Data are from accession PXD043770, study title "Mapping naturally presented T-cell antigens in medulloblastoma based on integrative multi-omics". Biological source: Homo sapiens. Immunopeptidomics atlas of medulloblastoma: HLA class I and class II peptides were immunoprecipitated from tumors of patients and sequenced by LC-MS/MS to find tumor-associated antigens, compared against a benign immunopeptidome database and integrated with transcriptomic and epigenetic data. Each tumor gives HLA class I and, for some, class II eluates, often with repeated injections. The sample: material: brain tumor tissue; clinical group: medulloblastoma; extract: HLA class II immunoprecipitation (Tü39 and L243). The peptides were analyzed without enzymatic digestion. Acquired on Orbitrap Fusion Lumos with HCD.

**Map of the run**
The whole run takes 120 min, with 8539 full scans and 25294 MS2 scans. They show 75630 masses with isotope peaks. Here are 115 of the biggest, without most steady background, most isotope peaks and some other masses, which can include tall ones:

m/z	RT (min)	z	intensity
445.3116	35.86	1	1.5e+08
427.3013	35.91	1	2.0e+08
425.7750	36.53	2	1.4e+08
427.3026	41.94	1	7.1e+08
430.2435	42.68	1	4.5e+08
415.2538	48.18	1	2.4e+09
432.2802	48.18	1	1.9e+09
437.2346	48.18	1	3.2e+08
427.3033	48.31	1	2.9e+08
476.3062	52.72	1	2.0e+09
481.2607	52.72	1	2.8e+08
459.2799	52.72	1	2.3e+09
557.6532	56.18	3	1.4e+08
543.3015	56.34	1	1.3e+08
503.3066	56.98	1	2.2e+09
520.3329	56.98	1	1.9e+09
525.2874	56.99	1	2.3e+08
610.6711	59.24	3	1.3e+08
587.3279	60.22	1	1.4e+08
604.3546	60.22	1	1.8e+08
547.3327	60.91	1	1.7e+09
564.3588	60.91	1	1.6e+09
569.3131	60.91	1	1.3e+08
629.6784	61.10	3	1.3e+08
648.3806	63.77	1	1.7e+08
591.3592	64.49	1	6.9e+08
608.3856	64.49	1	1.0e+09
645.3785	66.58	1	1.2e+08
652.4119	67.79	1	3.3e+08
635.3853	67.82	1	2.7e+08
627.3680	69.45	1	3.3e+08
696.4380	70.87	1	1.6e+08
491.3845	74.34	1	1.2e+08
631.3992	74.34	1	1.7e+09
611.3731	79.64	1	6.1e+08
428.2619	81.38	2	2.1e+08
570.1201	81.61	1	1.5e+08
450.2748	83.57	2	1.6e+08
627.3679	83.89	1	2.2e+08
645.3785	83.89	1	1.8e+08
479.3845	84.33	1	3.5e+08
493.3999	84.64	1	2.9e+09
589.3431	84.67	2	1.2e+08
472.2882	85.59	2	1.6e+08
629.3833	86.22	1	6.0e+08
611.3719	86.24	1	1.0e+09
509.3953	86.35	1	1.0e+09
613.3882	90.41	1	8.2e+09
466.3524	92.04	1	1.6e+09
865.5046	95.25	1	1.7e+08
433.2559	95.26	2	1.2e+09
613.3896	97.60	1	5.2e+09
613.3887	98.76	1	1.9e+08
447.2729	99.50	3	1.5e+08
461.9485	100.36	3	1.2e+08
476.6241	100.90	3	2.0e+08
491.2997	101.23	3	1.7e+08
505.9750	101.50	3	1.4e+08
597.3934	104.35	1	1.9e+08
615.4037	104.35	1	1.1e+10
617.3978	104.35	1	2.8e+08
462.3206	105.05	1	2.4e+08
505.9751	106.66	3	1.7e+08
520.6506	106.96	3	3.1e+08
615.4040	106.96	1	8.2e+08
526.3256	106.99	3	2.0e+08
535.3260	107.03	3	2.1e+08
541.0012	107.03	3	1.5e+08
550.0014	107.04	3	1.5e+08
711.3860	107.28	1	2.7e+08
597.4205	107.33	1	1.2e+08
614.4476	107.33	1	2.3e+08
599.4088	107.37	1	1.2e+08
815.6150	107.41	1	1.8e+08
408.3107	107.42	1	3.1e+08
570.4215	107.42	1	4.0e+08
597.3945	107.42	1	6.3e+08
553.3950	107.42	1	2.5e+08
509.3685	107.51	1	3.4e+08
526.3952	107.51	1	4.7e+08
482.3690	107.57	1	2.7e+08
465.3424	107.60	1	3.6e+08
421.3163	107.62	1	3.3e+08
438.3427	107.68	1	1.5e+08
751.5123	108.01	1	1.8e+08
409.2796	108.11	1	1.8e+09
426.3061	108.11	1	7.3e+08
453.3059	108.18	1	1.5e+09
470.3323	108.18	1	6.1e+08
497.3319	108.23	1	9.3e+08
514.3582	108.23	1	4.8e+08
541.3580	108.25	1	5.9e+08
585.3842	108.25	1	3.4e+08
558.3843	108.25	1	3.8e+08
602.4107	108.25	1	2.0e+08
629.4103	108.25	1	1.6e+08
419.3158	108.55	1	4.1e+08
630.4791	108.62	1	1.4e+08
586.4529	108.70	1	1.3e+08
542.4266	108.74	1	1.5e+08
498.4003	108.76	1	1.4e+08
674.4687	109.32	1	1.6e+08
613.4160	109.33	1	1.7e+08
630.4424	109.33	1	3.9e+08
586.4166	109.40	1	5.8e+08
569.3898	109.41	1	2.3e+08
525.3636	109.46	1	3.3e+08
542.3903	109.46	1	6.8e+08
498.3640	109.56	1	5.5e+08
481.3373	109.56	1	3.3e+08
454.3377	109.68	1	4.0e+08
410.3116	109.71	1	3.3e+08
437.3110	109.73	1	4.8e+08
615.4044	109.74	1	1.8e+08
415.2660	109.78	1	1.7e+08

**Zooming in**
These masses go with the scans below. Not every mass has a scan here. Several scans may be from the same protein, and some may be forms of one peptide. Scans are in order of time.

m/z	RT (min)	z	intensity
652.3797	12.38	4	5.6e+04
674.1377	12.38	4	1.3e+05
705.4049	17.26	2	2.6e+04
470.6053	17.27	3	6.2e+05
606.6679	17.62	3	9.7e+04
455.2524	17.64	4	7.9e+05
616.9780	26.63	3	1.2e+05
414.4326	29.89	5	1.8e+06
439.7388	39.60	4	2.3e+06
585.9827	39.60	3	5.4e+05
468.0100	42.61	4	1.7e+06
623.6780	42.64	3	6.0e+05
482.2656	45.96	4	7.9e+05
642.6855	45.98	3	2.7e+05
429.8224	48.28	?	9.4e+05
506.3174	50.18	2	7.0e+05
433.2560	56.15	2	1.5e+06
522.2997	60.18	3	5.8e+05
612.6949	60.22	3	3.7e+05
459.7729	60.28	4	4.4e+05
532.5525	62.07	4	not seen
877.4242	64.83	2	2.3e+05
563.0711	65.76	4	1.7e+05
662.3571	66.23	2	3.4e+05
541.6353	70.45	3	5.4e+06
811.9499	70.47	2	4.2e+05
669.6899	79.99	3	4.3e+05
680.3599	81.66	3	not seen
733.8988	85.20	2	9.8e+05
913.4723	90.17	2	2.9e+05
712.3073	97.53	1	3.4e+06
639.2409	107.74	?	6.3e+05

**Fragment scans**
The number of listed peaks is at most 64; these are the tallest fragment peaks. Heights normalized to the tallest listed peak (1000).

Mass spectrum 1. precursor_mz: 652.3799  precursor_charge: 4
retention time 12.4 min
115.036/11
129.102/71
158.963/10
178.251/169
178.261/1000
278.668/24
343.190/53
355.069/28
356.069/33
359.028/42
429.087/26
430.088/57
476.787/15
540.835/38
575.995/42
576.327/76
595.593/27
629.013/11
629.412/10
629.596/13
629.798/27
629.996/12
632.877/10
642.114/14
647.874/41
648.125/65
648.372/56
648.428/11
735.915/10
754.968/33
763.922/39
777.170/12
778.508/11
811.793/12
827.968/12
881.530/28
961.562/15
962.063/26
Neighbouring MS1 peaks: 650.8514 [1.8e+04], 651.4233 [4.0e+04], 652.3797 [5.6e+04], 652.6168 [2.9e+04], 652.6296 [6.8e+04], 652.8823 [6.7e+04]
Ions assigned: y4^2 (278.668), y5^2 +E (343.190), y13^2 (763.922), y14^2 +K (827.968), y15^3 +A (575.995), b8 (881.530), b9^2 +A (476.787), b10^2 +K (540.835), b18^2 (961.562), parent-H2O^4 (647.874), parent-NH3^4 (648.125), y15^3 M+1 (576.327), parent-NH3^4 M+1 (648.372), b18^2 M+1 (962.063)
Likeliest peptide: PKRKAKGDAKGDKAKVKDEPQRR
Confidence: low, 60%
Protein: High mobility group nucleosome-binding domain-containing protein 4 (HMGN4, O00479), if the peptide is right

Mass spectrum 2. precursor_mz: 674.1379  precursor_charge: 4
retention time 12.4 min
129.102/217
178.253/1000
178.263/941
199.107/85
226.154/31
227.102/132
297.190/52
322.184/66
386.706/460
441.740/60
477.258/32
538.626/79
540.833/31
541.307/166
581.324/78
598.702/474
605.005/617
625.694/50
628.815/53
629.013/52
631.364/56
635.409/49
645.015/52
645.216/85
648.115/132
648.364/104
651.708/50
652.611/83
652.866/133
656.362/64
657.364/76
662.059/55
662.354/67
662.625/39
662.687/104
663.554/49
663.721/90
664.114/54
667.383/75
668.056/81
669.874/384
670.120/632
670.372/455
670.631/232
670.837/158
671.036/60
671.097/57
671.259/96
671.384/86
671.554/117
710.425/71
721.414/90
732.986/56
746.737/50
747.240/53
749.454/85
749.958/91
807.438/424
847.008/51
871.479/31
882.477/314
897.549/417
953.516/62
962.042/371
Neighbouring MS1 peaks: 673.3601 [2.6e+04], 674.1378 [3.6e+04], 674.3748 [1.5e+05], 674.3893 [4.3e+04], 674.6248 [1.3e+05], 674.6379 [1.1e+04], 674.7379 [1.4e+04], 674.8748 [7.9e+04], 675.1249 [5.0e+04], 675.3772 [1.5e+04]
Ions assigned: y5^2 (322.184), y6^2 +E (386.706), y11^2 (657.364), y12^2 +K (721.414), y14^2 +GD (807.438), y14^3 (538.626), y15^2 +K (871.479), y15^3 (581.324), y16^3 +A (605.005), y18^3 +GD (662.354), b2 +PK (226.154), b10^2 (540.833), y11-H2O^2 (648.364), parent-NH3^4 (669.874), y18^3 M+1 (662.687), parent-NH3^4 M+1 (670.120), parent-NH3^4 M+2 (670.372)
Likeliest peptide: PKRKAKGDAKGDKAKVKDEPQRRS
Confidence: high, 90%
Protein: High mobility group nucleosome-binding domain-containing protein 4 (HMGN4, O00479)

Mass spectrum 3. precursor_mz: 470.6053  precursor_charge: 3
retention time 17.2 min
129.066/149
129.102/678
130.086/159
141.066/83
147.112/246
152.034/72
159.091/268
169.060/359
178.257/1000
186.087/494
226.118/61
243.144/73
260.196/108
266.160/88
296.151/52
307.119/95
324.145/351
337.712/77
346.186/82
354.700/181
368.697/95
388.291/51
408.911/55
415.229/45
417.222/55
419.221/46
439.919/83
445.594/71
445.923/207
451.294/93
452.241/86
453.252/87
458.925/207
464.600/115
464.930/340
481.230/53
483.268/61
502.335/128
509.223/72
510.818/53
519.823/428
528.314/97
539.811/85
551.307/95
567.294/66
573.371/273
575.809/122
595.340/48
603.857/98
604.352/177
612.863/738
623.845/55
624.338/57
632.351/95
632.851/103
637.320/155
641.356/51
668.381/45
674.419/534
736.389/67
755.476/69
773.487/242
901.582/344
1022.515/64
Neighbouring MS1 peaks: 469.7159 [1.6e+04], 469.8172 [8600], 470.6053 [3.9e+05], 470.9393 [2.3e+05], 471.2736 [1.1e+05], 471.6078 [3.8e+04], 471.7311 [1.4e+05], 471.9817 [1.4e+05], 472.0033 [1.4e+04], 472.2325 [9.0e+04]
Ions assigned: y1 +K (147.112), y2 +I (260.196), y3 +K (388.291), y4 +N (502.335), y5 +A (573.371), y6 +T (674.419), y6^2 (337.712), y7 +V (773.487), y8 +K (901.582), y8^2 (451.294), y9^2 +H (519.823), y10^2 +W (612.863), y10^3 (408.911), b2 +GQ (186.087), b4 +WH (509.223), b5 +K (637.320), b6 +V (736.389), b6^2 (368.697), b7^2 +T (419.221), b9 +AN (1022.515), b10^2 +K (575.809), b11^2 +I (632.351), y1-H2O (129.102), y1-NH3 (130.086), y7-H2O (755.476), y9-H2O^2 (510.818), y10-H2O^2 (603.857), y10-NH3^2 (604.352), y11-NH3^2 (668.381), b2-NH3 (169.060), b10-NH3^2 (567.294), a4 (481.230), parent-H2O^3 (464.600), parent-NH3^3 (464.930), internal NK (243.144), internal HK (266.160), internal WH-CO (296.151), internal WH (324.145), internal TANK (415.229), internal WHK (452.241), internal WHKV (551.307), W immonium (159.091), b11^2 M+1 (632.851)
Likeliest peptide: GQWHKVTANKIK
Confidence: very high, 99%
Protein: Laminin subunit alpha-2 (LAMA2, P24043)

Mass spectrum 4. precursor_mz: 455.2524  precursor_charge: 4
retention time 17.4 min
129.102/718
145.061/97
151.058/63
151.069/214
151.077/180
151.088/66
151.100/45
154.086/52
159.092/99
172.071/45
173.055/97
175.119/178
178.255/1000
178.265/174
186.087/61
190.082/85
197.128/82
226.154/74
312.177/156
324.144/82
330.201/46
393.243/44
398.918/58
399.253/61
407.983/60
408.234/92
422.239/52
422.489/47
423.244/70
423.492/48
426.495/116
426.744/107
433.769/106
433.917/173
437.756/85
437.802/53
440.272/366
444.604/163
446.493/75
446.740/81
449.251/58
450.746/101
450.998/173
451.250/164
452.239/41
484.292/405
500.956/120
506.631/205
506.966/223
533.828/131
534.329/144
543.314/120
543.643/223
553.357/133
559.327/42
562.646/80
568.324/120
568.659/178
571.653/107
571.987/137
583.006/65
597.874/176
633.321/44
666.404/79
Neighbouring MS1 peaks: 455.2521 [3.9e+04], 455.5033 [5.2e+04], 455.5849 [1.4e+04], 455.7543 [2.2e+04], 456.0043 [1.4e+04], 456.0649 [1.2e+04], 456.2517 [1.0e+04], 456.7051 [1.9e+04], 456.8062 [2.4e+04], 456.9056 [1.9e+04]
Ions assigned: y1 +R (175.119), y2 +H (312.177), y3 +K (440.272), y4 +I (553.357), y7^2 +ANK (433.769), y8^2 +T (484.292), y9^2 +V (533.828), y10^2 +K (597.874), y10^3 (398.918), y11^2 +H (666.404), y11^3 (444.604), y12^3 +W (506.631), y14^3 +GQ (568.324), y14^4 (426.495), b2 +DG (173.055), b11^2 (633.321), y3-NH3 (423.244), a2 (145.061), parent-H2O^4 (450.746), parent-NH3^4 (450.998), internal WHK (452.239), W immonium (159.092), y10^3 M+1 (399.253), y14^4 M+1 (426.744), parent-NH3^4 M+1 (451.250), y12^3 M+1 (506.966), y9^2 M+1 (534.329), y14^3 M+1 (568.659)
Likeliest peptide: DGQWHKVTANKIKHR
Confidence: very high, 99%
Protein: Laminin subunit alpha-2 (LAMA2, P24043)

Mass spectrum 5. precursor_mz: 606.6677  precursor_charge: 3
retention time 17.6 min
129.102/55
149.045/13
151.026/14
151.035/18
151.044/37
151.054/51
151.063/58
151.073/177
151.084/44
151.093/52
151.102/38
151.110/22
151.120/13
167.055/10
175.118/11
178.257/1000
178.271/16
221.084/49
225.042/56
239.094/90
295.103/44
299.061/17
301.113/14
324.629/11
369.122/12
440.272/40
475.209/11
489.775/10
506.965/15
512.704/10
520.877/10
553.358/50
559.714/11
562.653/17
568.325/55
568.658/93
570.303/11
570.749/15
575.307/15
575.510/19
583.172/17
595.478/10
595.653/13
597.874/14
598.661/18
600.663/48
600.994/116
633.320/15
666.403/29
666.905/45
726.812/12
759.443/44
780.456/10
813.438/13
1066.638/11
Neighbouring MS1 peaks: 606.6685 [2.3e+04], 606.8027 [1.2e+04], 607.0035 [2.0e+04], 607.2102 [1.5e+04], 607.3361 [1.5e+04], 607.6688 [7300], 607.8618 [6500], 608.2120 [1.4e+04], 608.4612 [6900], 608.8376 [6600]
Same neutral mass as scan 4, at another charge and at about the same time. The peaks in common include that scan's b11^2, y1, y3, y4, y10^2, y11^2 and y14^3.
Ions assigned: y1 +R (175.118), y3 +KH (440.272), y4 +I (553.358), y9 (1066.638), y10^2 +K (597.874), y11^2 +H (666.403), y12^2 +W (759.443), y14^3 +GQ (568.325), b3 +DGQ (301.113), b11^2 (633.320), b14-H2O^2 (813.438), parent-H2O^3 (600.663), parent-NH3^3 (600.994), y14^3 M+1 (568.658), y11^2 M+1 (666.905)
Likeliest peptide: DGQWHKVTANKIKHR
Confidence: high, 90%
Protein: Laminin subunit alpha-2 (LAMA2, P24043)

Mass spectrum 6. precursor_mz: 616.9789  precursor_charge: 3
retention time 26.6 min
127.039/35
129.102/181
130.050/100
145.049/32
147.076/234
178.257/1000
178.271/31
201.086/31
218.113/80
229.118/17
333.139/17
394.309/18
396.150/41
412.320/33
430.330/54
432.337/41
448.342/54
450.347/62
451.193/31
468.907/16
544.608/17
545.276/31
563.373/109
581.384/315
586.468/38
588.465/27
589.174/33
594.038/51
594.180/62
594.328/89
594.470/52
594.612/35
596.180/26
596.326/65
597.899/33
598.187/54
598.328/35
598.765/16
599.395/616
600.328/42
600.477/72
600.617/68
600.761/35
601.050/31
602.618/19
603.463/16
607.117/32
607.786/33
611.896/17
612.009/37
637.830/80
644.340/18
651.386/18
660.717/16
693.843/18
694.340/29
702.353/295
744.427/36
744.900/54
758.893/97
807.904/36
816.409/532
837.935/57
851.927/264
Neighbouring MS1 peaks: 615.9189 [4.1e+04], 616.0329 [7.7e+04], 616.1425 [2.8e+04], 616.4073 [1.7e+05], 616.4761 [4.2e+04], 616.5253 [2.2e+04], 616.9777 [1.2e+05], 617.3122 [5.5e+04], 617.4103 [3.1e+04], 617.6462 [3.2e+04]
Ions assigned: y1 +Q (147.076), y2 +A (218.113), y3 +D (333.139), b11^2 (637.830), b12^2 +E (702.353), b13^2 +I (758.893), b14^2 +D (816.409), b15^2 +A (851.927), y1-NH3 (130.050), y2-NH3 (201.086), b12-NH3^2 (693.843), b12-NH3^2 M+1 (694.340)
Likeliest peptide: KGRARQYTSPEEIDAQ
Confidence: high, 90%
Protein: 28 kDa heat- and acid-stable phosphoprotein (PDAP1, Q13442)

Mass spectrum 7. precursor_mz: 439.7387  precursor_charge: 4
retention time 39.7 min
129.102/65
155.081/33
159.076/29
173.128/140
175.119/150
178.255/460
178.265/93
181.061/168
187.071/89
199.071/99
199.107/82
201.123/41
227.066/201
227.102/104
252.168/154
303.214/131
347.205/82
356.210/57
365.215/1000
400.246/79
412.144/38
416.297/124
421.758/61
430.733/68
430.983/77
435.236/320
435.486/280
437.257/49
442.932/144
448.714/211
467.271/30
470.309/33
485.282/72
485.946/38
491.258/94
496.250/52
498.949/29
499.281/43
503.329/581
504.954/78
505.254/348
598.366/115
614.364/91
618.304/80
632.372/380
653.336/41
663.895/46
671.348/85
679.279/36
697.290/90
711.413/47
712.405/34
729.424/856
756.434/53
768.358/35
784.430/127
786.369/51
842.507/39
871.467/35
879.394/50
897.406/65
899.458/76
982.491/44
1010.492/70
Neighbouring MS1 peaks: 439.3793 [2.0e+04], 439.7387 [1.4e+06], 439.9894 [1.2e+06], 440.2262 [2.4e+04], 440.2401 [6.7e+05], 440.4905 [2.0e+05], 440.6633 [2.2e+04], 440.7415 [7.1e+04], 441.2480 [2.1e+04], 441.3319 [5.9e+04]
Ions assigned: y1 +R (175.119), y2 +K (303.214), y3 +L (416.297), y4 +S (503.329), y4^2 (252.168), y5 +E (632.372), y6 +P (729.424), y6^2 (365.215), y7 +L (842.507), y7^2 (421.758), y10^3 +RIS (400.246), y11^2 +Q (663.895), y11^3 (442.932), y12^3 +E (485.946), y13^3 +G (504.954), y5-H2O (614.364), y6-H2O (711.413), y6-H2O^2 (356.210), b2-NH3 (227.066), b4-H2O (412.144), b6-NH3 (697.290), b8-NH3 (897.406), b8-H2O^2 (448.714), b9-NH3 (1010.492), b9-H2O^2 (505.254), b11-H2O^2 (618.304), parent-H2O^4 (435.236), parent-NH3^4 (435.486), internal GE-CO (159.076), internal IS-CO (173.128), internal GE (187.071), internal PE-CO (199.107), internal IS (201.123), internal PE (227.102), internal RISL (470.309), internal QRIS (485.282)
Likeliest peptide: QDGEQRISLPESLKR
Confidence: very high, 99%
Protein: Complement C3 (C3, P01024)

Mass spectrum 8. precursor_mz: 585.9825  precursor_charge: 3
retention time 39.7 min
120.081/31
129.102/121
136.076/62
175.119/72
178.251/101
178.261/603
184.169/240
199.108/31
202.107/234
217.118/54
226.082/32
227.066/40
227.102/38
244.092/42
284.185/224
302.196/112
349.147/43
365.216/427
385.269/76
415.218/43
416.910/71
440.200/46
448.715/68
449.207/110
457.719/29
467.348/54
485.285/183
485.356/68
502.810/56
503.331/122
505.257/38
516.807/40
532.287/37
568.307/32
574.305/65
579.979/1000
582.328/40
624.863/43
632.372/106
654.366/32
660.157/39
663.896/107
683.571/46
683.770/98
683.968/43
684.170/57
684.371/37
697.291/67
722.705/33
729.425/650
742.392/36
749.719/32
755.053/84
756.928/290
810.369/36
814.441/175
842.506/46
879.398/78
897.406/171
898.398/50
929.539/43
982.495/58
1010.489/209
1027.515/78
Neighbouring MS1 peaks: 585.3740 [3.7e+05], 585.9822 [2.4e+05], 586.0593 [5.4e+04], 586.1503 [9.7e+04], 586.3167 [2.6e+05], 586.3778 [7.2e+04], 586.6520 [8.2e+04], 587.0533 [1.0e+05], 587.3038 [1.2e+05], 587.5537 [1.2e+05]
The same neutral mass as scan 7, in a different charge state and at about the same time. The peaks in common include scan 7's y1, y4, y5, y6, y6^2, y7 and y11^2.
Ions assigned: y1 +R (175.119), y4 +SLK (503.331), y5 +E (632.372), y6 +P (729.425), y6^2 (365.216), y7 +L (842.506), y8 +S (929.539), y11^2 +QRI (663.896), y13^2 +GE (756.928), y14^2 +D (814.441), b2 +QD (244.092), b8^2 (457.719), b9 +L (1027.515), b2-H2O (226.082), b2-NH3 (227.066), b6-NH3 (697.291), b6-NH3^2 (349.147), b7-NH3 (810.369), b8-NH3 (897.406), b8-H2O^2 (448.715), b8-NH3^2 (449.207), b9-NH3 (1010.489), b9-H2O^2 (505.257), parent-H2O^3 (579.979), internal PE-CO (199.108), internal PE (227.102), internal QRIS (485.285)
Likeliest peptide: QDGEQRISLPESLKR
Confidence: very high, 99%
Protein: Complement C3 (C3, P01024)

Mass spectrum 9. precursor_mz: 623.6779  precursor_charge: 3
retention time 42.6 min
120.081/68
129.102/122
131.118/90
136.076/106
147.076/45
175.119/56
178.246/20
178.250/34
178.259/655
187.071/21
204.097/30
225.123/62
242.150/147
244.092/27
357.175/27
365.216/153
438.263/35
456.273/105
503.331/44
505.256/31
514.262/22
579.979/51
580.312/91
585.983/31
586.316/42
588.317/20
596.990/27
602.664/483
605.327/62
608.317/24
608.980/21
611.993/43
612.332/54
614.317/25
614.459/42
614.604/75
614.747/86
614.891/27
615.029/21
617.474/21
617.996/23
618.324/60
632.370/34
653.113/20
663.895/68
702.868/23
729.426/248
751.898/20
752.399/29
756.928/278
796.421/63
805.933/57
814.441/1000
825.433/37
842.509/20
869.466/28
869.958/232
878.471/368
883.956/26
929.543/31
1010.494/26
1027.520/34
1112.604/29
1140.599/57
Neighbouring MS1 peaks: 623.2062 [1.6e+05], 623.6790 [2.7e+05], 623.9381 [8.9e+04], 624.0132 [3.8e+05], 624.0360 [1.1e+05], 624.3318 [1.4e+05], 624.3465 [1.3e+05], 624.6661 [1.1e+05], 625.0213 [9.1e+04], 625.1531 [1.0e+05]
Compared with scan 7, the neutral mass is about 113.09 Da heavier. Recurring here: scan 7's y1, y4, y5, y6, y6^2, y7 and y11^2.
Ions assigned: y1 +R (175.119), y4 +SLK (503.331), y5 +E (632.370), y6 +P (729.426), y6^2 (365.216), y7 +L (842.509), y8 +S (929.543), y11^2 +QRI (663.895), y13^2 +GE (756.928), y14^2 +D (814.441), y15^2 +Q (878.471), y15^3 (585.983), b2 +IQ (242.150), b3 +D (357.175), b9 (1027.520), b9^2 (514.262), b10 +L (1140.599), y8-H2O^2 (456.273), y14-NH3^2 (805.933), y15-H2O^2 (869.466), y15-NH3^2 (869.958), b2-NH3 (225.123), b9-NH3 (1010.494), b9-H2O^2 (505.256), a10 (1112.604), parent-NH3^3 (617.996), internal GE (187.071), internal QD (244.092), y15^3 M+1 (586.316)
Likeliest peptide: IQDGEQRISLPESLKR
Confidence: very high, 99%
Protein: Complement C3 (C3, P01024)

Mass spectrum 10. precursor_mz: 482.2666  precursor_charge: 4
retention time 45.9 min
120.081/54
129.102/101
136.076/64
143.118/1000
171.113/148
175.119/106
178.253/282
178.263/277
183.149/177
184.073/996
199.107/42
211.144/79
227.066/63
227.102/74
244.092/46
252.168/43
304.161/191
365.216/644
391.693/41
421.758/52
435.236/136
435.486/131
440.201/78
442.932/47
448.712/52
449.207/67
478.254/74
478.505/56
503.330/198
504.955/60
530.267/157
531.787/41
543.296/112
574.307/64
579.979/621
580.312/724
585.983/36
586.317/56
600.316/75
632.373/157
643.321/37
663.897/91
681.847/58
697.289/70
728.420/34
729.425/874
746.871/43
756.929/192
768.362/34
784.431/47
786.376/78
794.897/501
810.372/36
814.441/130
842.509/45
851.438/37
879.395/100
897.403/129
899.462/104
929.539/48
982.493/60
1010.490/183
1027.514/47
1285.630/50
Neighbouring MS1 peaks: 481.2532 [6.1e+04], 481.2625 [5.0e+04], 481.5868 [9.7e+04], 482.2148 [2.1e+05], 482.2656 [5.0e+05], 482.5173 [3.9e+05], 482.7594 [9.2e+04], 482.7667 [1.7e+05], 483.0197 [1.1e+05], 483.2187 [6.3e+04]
Compared with scan 9, the neutral mass is about 57.03 Da heavier. Shared peaks include that scan's y6, y6^2, y7, y8, y11^2, y13^2, y14^2 and y15^3.
Ions assigned: y1 +R (175.119), y4 +SLK (503.330), y4^2 (252.168), y5 +E (632.373), y6 +P (729.425), y6^2 (365.216), y7 +L (842.509), y7^2 (421.758), y8 +S (929.539), y11^2 +QRI (663.897), y11^3 (442.932), y12^2 +E (728.420), y13^2 +G (756.929), y13^3 (504.955), y14^2 +D (814.441), y14^3 (543.296), y15^3 +Q (585.983), b2 +GI (171.113), b14-H2O^2 (746.871), a2 (143.118), y15^3 M+1 (586.317)
Likeliest peptide: GIQDGEQRISLPESLKR
Confidence: very high, 99%
Protein: Complement C3 (C3, P01024)

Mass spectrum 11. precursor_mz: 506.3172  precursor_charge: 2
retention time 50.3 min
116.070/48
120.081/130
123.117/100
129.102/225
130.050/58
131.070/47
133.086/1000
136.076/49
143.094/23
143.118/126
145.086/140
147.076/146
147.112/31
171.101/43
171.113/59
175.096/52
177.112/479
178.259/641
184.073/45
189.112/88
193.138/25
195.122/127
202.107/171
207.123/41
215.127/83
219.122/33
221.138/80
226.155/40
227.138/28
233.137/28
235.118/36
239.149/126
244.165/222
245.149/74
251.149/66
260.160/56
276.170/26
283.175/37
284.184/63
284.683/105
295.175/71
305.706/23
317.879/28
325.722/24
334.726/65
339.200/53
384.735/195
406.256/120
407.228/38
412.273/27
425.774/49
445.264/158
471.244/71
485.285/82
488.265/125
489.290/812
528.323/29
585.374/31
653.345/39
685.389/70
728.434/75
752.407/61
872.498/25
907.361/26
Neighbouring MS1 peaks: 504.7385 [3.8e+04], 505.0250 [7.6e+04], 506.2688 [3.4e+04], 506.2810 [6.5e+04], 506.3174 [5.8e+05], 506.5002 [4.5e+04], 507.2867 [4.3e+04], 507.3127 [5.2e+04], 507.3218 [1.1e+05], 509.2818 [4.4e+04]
Ions assigned: no ion series assigned
Likeliest peptide: no confident match

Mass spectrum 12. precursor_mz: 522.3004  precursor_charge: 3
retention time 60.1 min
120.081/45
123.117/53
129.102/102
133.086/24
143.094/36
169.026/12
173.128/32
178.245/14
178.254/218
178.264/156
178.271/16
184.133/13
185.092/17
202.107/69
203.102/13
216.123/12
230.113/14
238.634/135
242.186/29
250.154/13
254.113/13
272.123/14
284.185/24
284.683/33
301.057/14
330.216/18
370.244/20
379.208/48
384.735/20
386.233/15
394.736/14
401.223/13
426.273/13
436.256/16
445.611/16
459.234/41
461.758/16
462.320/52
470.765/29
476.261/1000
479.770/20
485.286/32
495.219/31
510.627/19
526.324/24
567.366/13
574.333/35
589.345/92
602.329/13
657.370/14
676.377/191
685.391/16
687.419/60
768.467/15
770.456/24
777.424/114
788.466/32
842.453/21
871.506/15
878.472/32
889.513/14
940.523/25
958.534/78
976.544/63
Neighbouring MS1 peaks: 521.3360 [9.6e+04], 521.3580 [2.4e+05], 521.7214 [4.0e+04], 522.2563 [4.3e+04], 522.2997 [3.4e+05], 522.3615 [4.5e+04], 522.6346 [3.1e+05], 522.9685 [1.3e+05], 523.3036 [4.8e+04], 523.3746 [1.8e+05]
Ions assigned: y3 +FRG (379.208), y4 +P (476.261), y4^2 (238.634), y5 +I (589.345), y6 +S (676.377), y7 +T (777.424), y8 +T (878.472), b2 +LK (242.186), b3 +Q (370.244), b5 +FG (574.333), b6 +L (687.419), b7 +T (788.466), b7^2 (394.736), b8 +T (889.513), b9 +S (976.544), y4-NH3 (459.234), b4-H2O^2 (250.154), b7-H2O (770.456), b8-H2O (871.506), b8-H2O^2 (436.256), b9-H2O (958.534), b9-H2O^2 (479.770), internal TT-H2O (185.092), internal TT (203.102), F immonium (120.081)
Likeliest peptide: LKQFGLTTSIPFRG
Confidence: very high, 99%
Protein: Laminin subunit alpha-2 (LAMA2, P24043)

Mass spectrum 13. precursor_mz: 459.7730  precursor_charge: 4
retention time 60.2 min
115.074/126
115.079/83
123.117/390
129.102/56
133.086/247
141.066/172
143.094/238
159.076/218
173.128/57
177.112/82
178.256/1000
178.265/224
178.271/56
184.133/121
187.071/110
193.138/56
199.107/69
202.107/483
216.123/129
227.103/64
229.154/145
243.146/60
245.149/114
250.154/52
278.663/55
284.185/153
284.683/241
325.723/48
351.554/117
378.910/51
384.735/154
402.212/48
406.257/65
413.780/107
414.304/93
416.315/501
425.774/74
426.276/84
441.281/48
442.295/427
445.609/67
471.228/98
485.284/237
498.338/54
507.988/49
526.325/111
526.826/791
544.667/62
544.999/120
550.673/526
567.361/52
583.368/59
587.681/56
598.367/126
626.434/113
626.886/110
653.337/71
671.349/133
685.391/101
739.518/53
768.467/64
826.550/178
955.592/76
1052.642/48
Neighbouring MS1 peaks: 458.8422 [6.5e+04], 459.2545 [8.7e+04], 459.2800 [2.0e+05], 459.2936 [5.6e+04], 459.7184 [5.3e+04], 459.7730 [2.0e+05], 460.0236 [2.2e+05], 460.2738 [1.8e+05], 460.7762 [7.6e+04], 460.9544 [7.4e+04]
Ions assigned: y2 +PI (229.154), y4 +RI (498.338), y5 +K (626.434), y6 +L (739.518), y7 +S (826.550), y7^2 (413.780), y8 +E (955.592), y9 +P (1052.642), y9^2 (526.826), y9^3 (351.554), y10^2 +L (583.368), y11^2 +S (626.886), y13^3 +RI (507.988), y14^3 +Q (550.673), b2 +GE (187.071), b4 +QR (471.228), b6 +IS (671.349), b6-H2O (653.337), a2 (159.076), internal QRIS (485.284)
Likeliest peptide: GEQRISLPESLKRIPI
Confidence: very high, 99%
Protein: Complement C3 (C3, P01024)

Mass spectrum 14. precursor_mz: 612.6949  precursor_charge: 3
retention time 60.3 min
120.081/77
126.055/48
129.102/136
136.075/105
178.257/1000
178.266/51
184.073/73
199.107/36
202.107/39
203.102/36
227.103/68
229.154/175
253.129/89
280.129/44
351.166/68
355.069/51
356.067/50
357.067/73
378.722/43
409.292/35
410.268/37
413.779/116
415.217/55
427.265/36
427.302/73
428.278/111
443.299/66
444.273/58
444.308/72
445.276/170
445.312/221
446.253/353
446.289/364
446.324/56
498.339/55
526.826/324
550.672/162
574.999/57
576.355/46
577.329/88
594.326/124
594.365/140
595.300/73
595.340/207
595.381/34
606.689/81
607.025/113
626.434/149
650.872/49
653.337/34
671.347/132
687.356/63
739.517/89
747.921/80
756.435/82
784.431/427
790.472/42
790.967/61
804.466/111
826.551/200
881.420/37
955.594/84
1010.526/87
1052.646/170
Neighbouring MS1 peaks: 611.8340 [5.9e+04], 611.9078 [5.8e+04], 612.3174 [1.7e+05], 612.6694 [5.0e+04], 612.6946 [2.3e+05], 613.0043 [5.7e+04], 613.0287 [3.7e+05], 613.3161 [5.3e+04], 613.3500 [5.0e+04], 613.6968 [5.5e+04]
Same neutral mass as scan 13, in a different charge state and at about the same time. Shared peaks include scan 13's y5, y6, y7, y7^2, y8, y9, y9^2 and y14^3.
Ions assigned: y2 +PI (229.154), y4 +RI (498.339), y5 +K (626.434), y6 +L (739.517), y7 +S (826.551), y7^2 (413.779), y8 +E (955.594), y9 +P (1052.646), y9^2 (526.826), y14^3 (550.672), b6 (671.347), b7 +L (784.431), b9 +PE (1010.526), b13^2 (747.921), b14^2 +I (804.466), b6-H2O (653.337), a7 (756.435), parent-H2O^3 (606.689), parent-H2O^3 M+1 (607.025)
Likeliest peptide: GEQRISLPESLKRIPI
Confidence: very high, 99%
Protein: Complement C3 (C3, P01024)

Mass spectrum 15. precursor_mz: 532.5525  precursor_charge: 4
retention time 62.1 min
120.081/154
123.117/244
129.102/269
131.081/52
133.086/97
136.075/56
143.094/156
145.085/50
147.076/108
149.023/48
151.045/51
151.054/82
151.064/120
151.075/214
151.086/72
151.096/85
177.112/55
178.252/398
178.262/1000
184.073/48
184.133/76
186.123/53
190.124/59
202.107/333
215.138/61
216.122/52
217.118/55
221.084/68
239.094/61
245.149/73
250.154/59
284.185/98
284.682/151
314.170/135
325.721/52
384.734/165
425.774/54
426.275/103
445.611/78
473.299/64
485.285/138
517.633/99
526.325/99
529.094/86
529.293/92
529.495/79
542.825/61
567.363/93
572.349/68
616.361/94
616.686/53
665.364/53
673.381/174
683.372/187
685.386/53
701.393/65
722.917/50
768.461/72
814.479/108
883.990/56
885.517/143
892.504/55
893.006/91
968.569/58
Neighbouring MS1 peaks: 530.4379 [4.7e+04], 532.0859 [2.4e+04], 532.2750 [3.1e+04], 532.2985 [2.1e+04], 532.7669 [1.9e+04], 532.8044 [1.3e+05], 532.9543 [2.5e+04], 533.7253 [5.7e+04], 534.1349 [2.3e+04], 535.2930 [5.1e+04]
Ions assigned: y1 +Q (147.076), y5 (572.349), y6 +E (701.393), y7 +L (814.479), y8 +A (885.517), y10^2 +AK (542.825), y11^2 +F (616.361), y12^2 +N (673.381), y13^2 +V (722.917), y16^2 +PLE (892.504), b7 (683.372), y16-NH3^2 (883.990), b7-H2O (665.364), a2 (131.081), F immonium (120.081), y16^2 M+1 (893.006)
Likeliest peptide: GTGKPLEVNFAKALELRGVQ
Confidence: very high, 99%
Protein: Laminin subunit alpha-2 (LAMA2, P24043)

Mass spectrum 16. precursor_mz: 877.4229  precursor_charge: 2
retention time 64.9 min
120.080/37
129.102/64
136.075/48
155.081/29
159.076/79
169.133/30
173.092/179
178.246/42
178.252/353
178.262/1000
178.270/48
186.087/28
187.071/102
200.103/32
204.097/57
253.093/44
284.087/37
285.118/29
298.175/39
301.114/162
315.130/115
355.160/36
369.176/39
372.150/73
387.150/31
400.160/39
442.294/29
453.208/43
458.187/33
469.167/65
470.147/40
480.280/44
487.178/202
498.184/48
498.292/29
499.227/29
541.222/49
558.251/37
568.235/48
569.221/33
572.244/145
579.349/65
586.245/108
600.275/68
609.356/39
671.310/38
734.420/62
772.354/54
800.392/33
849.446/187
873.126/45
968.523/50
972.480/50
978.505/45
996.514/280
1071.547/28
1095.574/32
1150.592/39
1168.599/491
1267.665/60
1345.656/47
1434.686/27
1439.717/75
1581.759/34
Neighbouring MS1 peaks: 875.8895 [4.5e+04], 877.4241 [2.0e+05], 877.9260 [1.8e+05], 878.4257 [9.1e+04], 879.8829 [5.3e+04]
Ions assigned: y2 +PG (173.092), y5 +HDF (572.244), y6 +V (671.310), y7 +T (772.354), y9 +TV (972.480), y10 +V (1071.547), y11 +P (1168.599), y12 +V (1267.665), y14 +GD (1439.717), b2 +DA (187.071), b3 +Q (315.130), b4 +G (372.150), b5 +D (487.178), b6 +V (586.245), b14 (1434.686), b15 +F (1581.759), y2-H2O (155.081), y11-H2O (1150.592), b5-H2O (469.167), b5-NH3 (470.147), b6-H2O (568.235), b6-NH3 (569.221), a2 (159.076), a6 (558.251), internal PVT (298.175), internal QGD (301.114), internal GDVP (369.176), internal HDF (400.160), internal TVHD (453.208), internal PVTVT (498.292), internal VHDF (499.227), F immonium (120.080)
Likeliest peptide: DAQGDVPVTVTVHDFPG
Confidence: very high, 99%
Protein: Complement C3 (C3, P01024)

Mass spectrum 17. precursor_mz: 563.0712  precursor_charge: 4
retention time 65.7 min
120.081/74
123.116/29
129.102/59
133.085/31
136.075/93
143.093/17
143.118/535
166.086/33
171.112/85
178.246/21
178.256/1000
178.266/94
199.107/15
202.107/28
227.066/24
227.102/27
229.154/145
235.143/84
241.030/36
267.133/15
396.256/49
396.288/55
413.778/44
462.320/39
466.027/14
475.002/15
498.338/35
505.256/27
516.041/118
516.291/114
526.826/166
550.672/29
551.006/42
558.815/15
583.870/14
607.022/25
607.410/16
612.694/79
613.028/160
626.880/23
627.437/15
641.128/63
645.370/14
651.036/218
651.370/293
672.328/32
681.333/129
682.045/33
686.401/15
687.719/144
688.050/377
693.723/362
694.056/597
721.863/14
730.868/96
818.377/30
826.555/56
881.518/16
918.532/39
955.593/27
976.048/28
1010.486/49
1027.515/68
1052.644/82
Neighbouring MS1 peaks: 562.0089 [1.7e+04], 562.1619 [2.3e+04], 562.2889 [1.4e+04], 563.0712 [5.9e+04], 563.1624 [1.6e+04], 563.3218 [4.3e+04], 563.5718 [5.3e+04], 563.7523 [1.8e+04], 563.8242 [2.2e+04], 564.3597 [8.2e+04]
Compared with scan 10, this peptide measures about 323.22 Da heavier. Recurring here: that scan's b2. Shifted by that mass, divided by the ion's charge: that scan's y1 to 498.338 (y4 here), y4 to 826.555 (y7 here), y4^2 to 413.778 (y7^2 here), y5 to 955.593 (y8 here), y6 to 1052.644 (y9 here).
Ions assigned: y2 +PI (229.154), y4 +RI (498.338), y7 +SLK (826.555), y7^2 (413.778), y8 +E (955.593), y9 +P (1052.644), y9^2 (526.826), y11^2 +SL (626.880), y14^3 +QRI (550.672), y16^2 +GE (918.532), y16^3 (612.694), y17^2 +D (976.048), y17^3 (651.036), y18^3 +Q (693.723), b2 +GI (171.112), y15-NH3^2 (881.518), a2 (143.118), parent-NH3^4 (558.815), y14^3 M+1 (551.006), y16^3 M+1 (613.028), y17^3 M+1 (651.370), y18^3 M+1 (694.056)
Likeliest peptide: GIQDGEQRISLPESLKRIPI
Confidence: very high, 99%
Protein: Complement C3 (C3, P01024)

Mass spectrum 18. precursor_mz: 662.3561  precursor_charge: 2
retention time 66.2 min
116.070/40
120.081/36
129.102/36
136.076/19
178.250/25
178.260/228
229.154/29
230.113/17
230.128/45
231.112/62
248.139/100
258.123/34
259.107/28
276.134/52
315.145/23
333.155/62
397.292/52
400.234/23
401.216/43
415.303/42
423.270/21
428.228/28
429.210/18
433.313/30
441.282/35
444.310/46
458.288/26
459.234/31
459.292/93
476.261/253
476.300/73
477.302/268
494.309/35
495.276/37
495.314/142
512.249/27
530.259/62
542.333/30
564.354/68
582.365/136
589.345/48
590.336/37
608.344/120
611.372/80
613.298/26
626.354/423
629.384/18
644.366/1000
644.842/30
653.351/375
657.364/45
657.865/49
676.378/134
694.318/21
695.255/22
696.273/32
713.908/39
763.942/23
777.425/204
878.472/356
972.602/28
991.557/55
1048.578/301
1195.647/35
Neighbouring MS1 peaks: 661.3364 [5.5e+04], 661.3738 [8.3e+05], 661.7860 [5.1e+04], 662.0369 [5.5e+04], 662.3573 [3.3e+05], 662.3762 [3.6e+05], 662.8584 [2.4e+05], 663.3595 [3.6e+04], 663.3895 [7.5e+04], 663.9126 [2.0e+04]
Compared with scan 12, this peptide measures about 241.18 Da lighter. The peaks in common include that scan's y4, y5, y6, y7 and y8. Moved by the same mass: that scan's b5 to 333.155 (b3 here).
Ions assigned: y4 (476.261), y5 +I (589.345), y6 +S (676.378), y7 +T (777.425), y8 +T (878.472), y9 +L (991.557), y10 +G (1048.578), y11 +F (1195.647), b2 +QF (276.134), b3 +G (333.155), y4-NH3 (459.234), b2-H2O (258.123), b2-NH3 (259.107), b3-H2O (315.145), b4-H2O (428.228), b4-NH3 (429.210), b5-NH3 (530.259), a2 (248.139), parent-H2O^2 (653.351), F immonium (120.081)
Likeliest peptide: QFGLTTSIPFRG
Confidence: very high, 99%
Protein: Laminin subunit alpha-2 (LAMA2, P24043)

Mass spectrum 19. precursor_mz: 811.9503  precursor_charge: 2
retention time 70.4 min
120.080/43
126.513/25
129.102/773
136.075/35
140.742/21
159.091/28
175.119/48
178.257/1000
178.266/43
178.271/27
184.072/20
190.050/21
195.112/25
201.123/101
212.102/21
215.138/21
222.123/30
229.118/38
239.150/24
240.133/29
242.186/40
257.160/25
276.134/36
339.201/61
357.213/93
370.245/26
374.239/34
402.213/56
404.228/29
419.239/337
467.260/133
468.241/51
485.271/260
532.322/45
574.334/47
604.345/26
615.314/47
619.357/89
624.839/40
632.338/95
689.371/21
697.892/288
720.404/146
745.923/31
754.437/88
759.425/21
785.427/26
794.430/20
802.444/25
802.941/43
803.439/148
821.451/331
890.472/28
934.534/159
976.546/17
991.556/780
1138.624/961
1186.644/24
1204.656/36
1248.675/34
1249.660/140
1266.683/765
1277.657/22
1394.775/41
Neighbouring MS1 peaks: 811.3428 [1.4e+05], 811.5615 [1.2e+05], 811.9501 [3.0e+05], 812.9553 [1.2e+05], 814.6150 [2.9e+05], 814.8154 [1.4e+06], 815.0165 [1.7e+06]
Ions assigned: y1 +R (175.119), y3 +PF (419.239), y4 +I (532.322), y5 +S (619.357), y6 +T (720.404), y7 +T (821.451), y8 +L (934.534), y9 +G (991.556), y10 +F (1138.624), y11 +Q (1266.683), y12 +K (1394.775), y12^2 (697.892), y13^2 +L (754.437), b2 +DL (229.118), b3 +K (357.213), b4 +Q (485.271), b5 +F (632.338), b7 +GL (802.444), b11 (1204.656), y3-NH3 (402.213), y11-H2O (1248.675), y11-NH3 (1249.660), y11-H2O^2 (624.839), y13-NH3^2 (745.923), b3-H2O (339.201), b4-H2O (467.260), b4-NH3 (468.241), b5-NH3 (615.314), b11-H2O (1186.644), a2 (201.123), a5 (604.345), parent-H2O^2 (802.941), parent-NH3^2 (803.439), internal LT (215.138), internal LK (242.186), internal KQ (257.160), internal QF (276.134), internal LKQ (370.245), internal KQF (404.228), F immonium (120.080)
Likeliest peptide: DLKQFGLTTSIPFR
Confidence: very high, 99%
Protein: Laminin subunit alpha-2 (LAMA2, P24043)

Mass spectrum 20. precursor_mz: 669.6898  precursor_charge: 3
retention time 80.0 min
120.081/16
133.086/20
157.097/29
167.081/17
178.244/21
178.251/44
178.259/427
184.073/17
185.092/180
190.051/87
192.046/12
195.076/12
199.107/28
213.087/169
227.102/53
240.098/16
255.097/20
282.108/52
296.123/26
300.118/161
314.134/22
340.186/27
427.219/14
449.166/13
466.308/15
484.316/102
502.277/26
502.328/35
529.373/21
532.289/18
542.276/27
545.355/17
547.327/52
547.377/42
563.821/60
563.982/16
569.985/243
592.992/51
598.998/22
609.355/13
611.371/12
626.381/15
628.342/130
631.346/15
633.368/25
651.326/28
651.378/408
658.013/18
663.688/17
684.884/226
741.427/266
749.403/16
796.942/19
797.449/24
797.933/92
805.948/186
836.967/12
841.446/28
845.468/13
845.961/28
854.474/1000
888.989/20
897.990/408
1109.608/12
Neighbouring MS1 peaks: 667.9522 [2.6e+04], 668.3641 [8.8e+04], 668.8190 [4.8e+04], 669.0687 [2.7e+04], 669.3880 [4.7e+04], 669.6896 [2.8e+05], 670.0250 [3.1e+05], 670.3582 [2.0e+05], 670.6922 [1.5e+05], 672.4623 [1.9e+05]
Ions assigned: y9^2 (563.821), y10^2 +E (628.342), y11^2 +L (684.884), y12^2 +L (741.427), y13^2 +E (805.948), y14^2 +P (854.474), y14^3 (569.985), y15^2 +S (897.990), y15^3 (598.998), y16^3 +P (631.346), b2 +DP (213.087), b3 +S (300.118), y4-NH3 (547.327), y9-NH3 (1109.608), y13-H2O^2 (796.942), y14-H2O^2 (845.468), y14-NH3^2 (845.961), y15-H2O^2 (888.989), b2-H2O (195.076), b3-H2O (282.108), a2 (185.092), parent-H2O^3 (663.688), internal PE-CO (199.107), internal PE (227.102), internal SPE-H2O (296.123), internal SPE (314.134), internal PEL (340.186), internal SPEL (427.219), F immonium (120.081), y13-H2O^2 M+1 (797.449)
Likeliest peptide: DPSPELLEFTSARYIRL
Confidence: high, 90%
Protein: Laminin subunit alpha-2 (LAMA2, P24043)

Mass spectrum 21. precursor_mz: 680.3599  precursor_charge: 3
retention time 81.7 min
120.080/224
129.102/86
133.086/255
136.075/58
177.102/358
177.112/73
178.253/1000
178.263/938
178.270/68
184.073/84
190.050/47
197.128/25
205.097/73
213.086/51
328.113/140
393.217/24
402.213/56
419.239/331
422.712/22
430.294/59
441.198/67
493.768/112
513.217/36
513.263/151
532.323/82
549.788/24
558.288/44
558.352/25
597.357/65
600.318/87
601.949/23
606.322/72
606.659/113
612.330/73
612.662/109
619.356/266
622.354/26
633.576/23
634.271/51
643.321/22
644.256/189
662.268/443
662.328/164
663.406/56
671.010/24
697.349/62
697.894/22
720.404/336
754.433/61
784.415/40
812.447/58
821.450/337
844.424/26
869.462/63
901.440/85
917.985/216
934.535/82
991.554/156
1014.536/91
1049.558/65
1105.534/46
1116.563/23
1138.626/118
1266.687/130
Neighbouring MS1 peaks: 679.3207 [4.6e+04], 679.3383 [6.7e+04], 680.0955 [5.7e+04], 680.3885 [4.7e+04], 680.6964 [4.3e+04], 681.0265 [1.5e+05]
Relative to scan 19, the neutral mass is about 416.17 Da heavier. The peaks in common include scan 19's y6, y7, y8, y9, y10, y11, y12^2 and y13^2. Moved by the same mass: scan 19's b4 to 901.440 (b8 here).
Ions assigned: y3 +PFR (419.239), y4 +I (532.323), y5 +S (619.356), y6 +T (720.404), y7 +T (821.450), y8 +L (934.535), y9 +G (991.554), y10 +F (1138.626), y11 +Q (1266.687), y12^2 +K (697.894), y13^2 +L (754.433), y15^2 +DD (869.462), y16^2 +P (917.985), y16^3 (612.330), b2 +GF (205.097), b8 (901.440), b10 +FG (1105.534), y3-NH3 (402.213), a2 (177.102), internal PDD (328.113), internal PDDL (441.198), internal PDDLKQ (697.349), F immonium (120.080), y16^3 M+1 (612.662)
Likeliest peptide: GFPDDLKQFGLTTSIPFR
Confidence: very high, 99%
Protein: Laminin subunit alpha-2 (LAMA2, P24043)

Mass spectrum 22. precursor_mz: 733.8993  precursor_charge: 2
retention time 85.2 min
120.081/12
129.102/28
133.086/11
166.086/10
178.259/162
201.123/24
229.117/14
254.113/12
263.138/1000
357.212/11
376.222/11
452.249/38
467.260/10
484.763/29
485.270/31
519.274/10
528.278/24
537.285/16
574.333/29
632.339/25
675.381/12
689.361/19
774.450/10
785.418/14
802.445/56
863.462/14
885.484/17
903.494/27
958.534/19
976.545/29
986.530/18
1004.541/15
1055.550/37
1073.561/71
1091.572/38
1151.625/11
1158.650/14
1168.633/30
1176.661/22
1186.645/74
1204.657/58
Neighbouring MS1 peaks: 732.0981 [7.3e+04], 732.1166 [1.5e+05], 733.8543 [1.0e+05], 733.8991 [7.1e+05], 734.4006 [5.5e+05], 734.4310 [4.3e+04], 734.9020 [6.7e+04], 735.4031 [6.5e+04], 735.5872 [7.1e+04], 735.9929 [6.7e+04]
Relative to scan 19, the neutral mass is about 156.10 Da lighter. Recurring here: scan 19's b2, b3, b4, b5, b7 and b11. Shifted by that mass: scan 19's y3 to 263.138 (y2 here), y4 to 376.222 (y3 here).
Ions assigned: y1 +F (166.086), y2 +P (263.138), y3 +I (376.222), b2 +DL (229.117), b3 +K (357.212), b4 +Q (485.270), b5 +F (632.339), b6 +G (689.361), b7 +L (802.445), b8 +T (903.494), b8^2 (452.249), b9 +T (1004.541), b10 +S (1091.572), b11 +I (1204.657), b4-H2O (467.260), b7-NH3 (785.418), b8-H2O (885.484), b9-H2O (986.530), b10-H2O (1073.561), b10-H2O^2 (537.285), b11-H2O (1186.645), a2 (201.123), a7 (774.450), a9 (976.545), a11 (1176.661), F immonium (120.081)
Likeliest peptide: DLKQFGLTTSIPF
Confidence: very high, 99%
Protein: Laminin subunit alpha-2 (LAMA2, P24043)

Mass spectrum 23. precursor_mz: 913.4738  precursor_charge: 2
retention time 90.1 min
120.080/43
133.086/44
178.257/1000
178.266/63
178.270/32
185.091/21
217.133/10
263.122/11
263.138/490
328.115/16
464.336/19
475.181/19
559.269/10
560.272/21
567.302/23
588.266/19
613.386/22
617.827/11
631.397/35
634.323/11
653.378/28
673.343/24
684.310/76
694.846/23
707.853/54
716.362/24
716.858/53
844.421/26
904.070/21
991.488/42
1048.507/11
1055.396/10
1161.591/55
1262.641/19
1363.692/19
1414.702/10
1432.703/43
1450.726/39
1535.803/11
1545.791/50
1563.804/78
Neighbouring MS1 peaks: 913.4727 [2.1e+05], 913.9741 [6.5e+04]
Relative to scan 22, the neutral mass is about 359.15 Da heavier. The peaks in common include that scan's y2. Moved by the same mass: scan 22's b2 to 588.266 (b5 here), b3 to 716.362 (b6 here), b4 to 844.421 (b7 here), b5 to 991.488 (b8 here), b6 to 1048.507 (b9 here).
Ions assigned: y2 +PF (263.138), b4 (475.181), b5 +L (588.266), b6 +K (716.362), b7 +Q (844.421), b8 +F (991.488), b9 +G (1048.507), b10 +L (1161.591), b11 +T (1262.641), b12 +T (1363.692), b13 +S (1450.726), b14 +I (1563.804), b12-H2O^2 (673.343), b13-H2O (1432.703), b13-H2O^2 (716.858), b14-H2O (1545.791), a2 (217.133), a5 (560.272), a14 (1535.803), internal PDD (328.115), F immonium (120.080)
Likeliest peptide: FPDDLKQFGLTTSIPF
Confidence: very high, 99%
Protein: Laminin subunit alpha-2 (LAMA2, P24043)

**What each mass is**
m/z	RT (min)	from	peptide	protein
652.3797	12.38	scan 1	PKRKAKGDAKGDKAKVKDEPQRR (uncertain)	HMGN4, if the peptide is right
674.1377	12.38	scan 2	PKRKAKGDAKGDKAKVKDEPQRRS	HMGN4
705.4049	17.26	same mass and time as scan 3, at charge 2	GQWHKVTANKIK	LAMA2
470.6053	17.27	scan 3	GQWHKVTANKIK	LAMA2
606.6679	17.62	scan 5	DGQWHKVTANKIKHR	LAMA2
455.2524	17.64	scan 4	DGQWHKVTANKIKHR	LAMA2
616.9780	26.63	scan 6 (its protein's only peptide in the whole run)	KGRARQYTSPEEIDAQ	PDAP1 (rests on one peptide)
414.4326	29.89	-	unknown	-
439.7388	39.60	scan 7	QDGEQRISLPESLKR	C3
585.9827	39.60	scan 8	QDGEQRISLPESLKR	C3
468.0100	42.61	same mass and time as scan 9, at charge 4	IQDGEQRISLPESLKR	C3
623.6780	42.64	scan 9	IQDGEQRISLPESLKR	C3
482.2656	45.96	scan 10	GIQDGEQRISLPESLKR	C3
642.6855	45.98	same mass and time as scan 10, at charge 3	GIQDGEQRISLPESLKR	C3
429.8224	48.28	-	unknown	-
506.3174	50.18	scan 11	unknown	-
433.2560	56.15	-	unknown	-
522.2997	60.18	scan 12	LKQFGLTTSIPFRG	LAMA2
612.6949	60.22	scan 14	GEQRISLPESLKRIPI	C3
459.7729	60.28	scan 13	GEQRISLPESLKRIPI	C3
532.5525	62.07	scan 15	GTGKPLEVNFAKALELRGVQ	LAMA2
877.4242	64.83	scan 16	DAQGDVPVTVTVHDFPG	C3
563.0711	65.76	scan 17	GIQDGEQRISLPESLKRIPI	C3
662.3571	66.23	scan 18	QFGLTTSIPFRG	LAMA2
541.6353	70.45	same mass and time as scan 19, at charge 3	DLKQFGLTTSIPFR	LAMA2
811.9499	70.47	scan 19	DLKQFGLTTSIPFR	LAMA2
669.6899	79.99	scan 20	DPSPELLEFTSARYIRL	LAMA2
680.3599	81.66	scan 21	GFPDDLKQFGLTTSIPFR	LAMA2
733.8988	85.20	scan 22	DLKQFGLTTSIPF	LAMA2
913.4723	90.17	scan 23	FPDDLKQFGLTTSIPF	LAMA2
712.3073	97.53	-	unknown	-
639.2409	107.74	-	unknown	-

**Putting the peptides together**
- Scans 3, 4, 5, 12, 15, 18, 19, 20, 21, 22 and 23: 10 peptides of Laminin subunit alpha-2 (LAMA2, P24043). These scans cover residues 227-243, 3022-3036, 3068-3086 and 3096-3115 of its 3122 residues.
- Scans 7, 8, 9, 10, 13, 14, 16 and 17: 6 peptides of Complement C3 (C3, P01024). These scans cover residues 48-64 and 274-293 of its 1663 residues.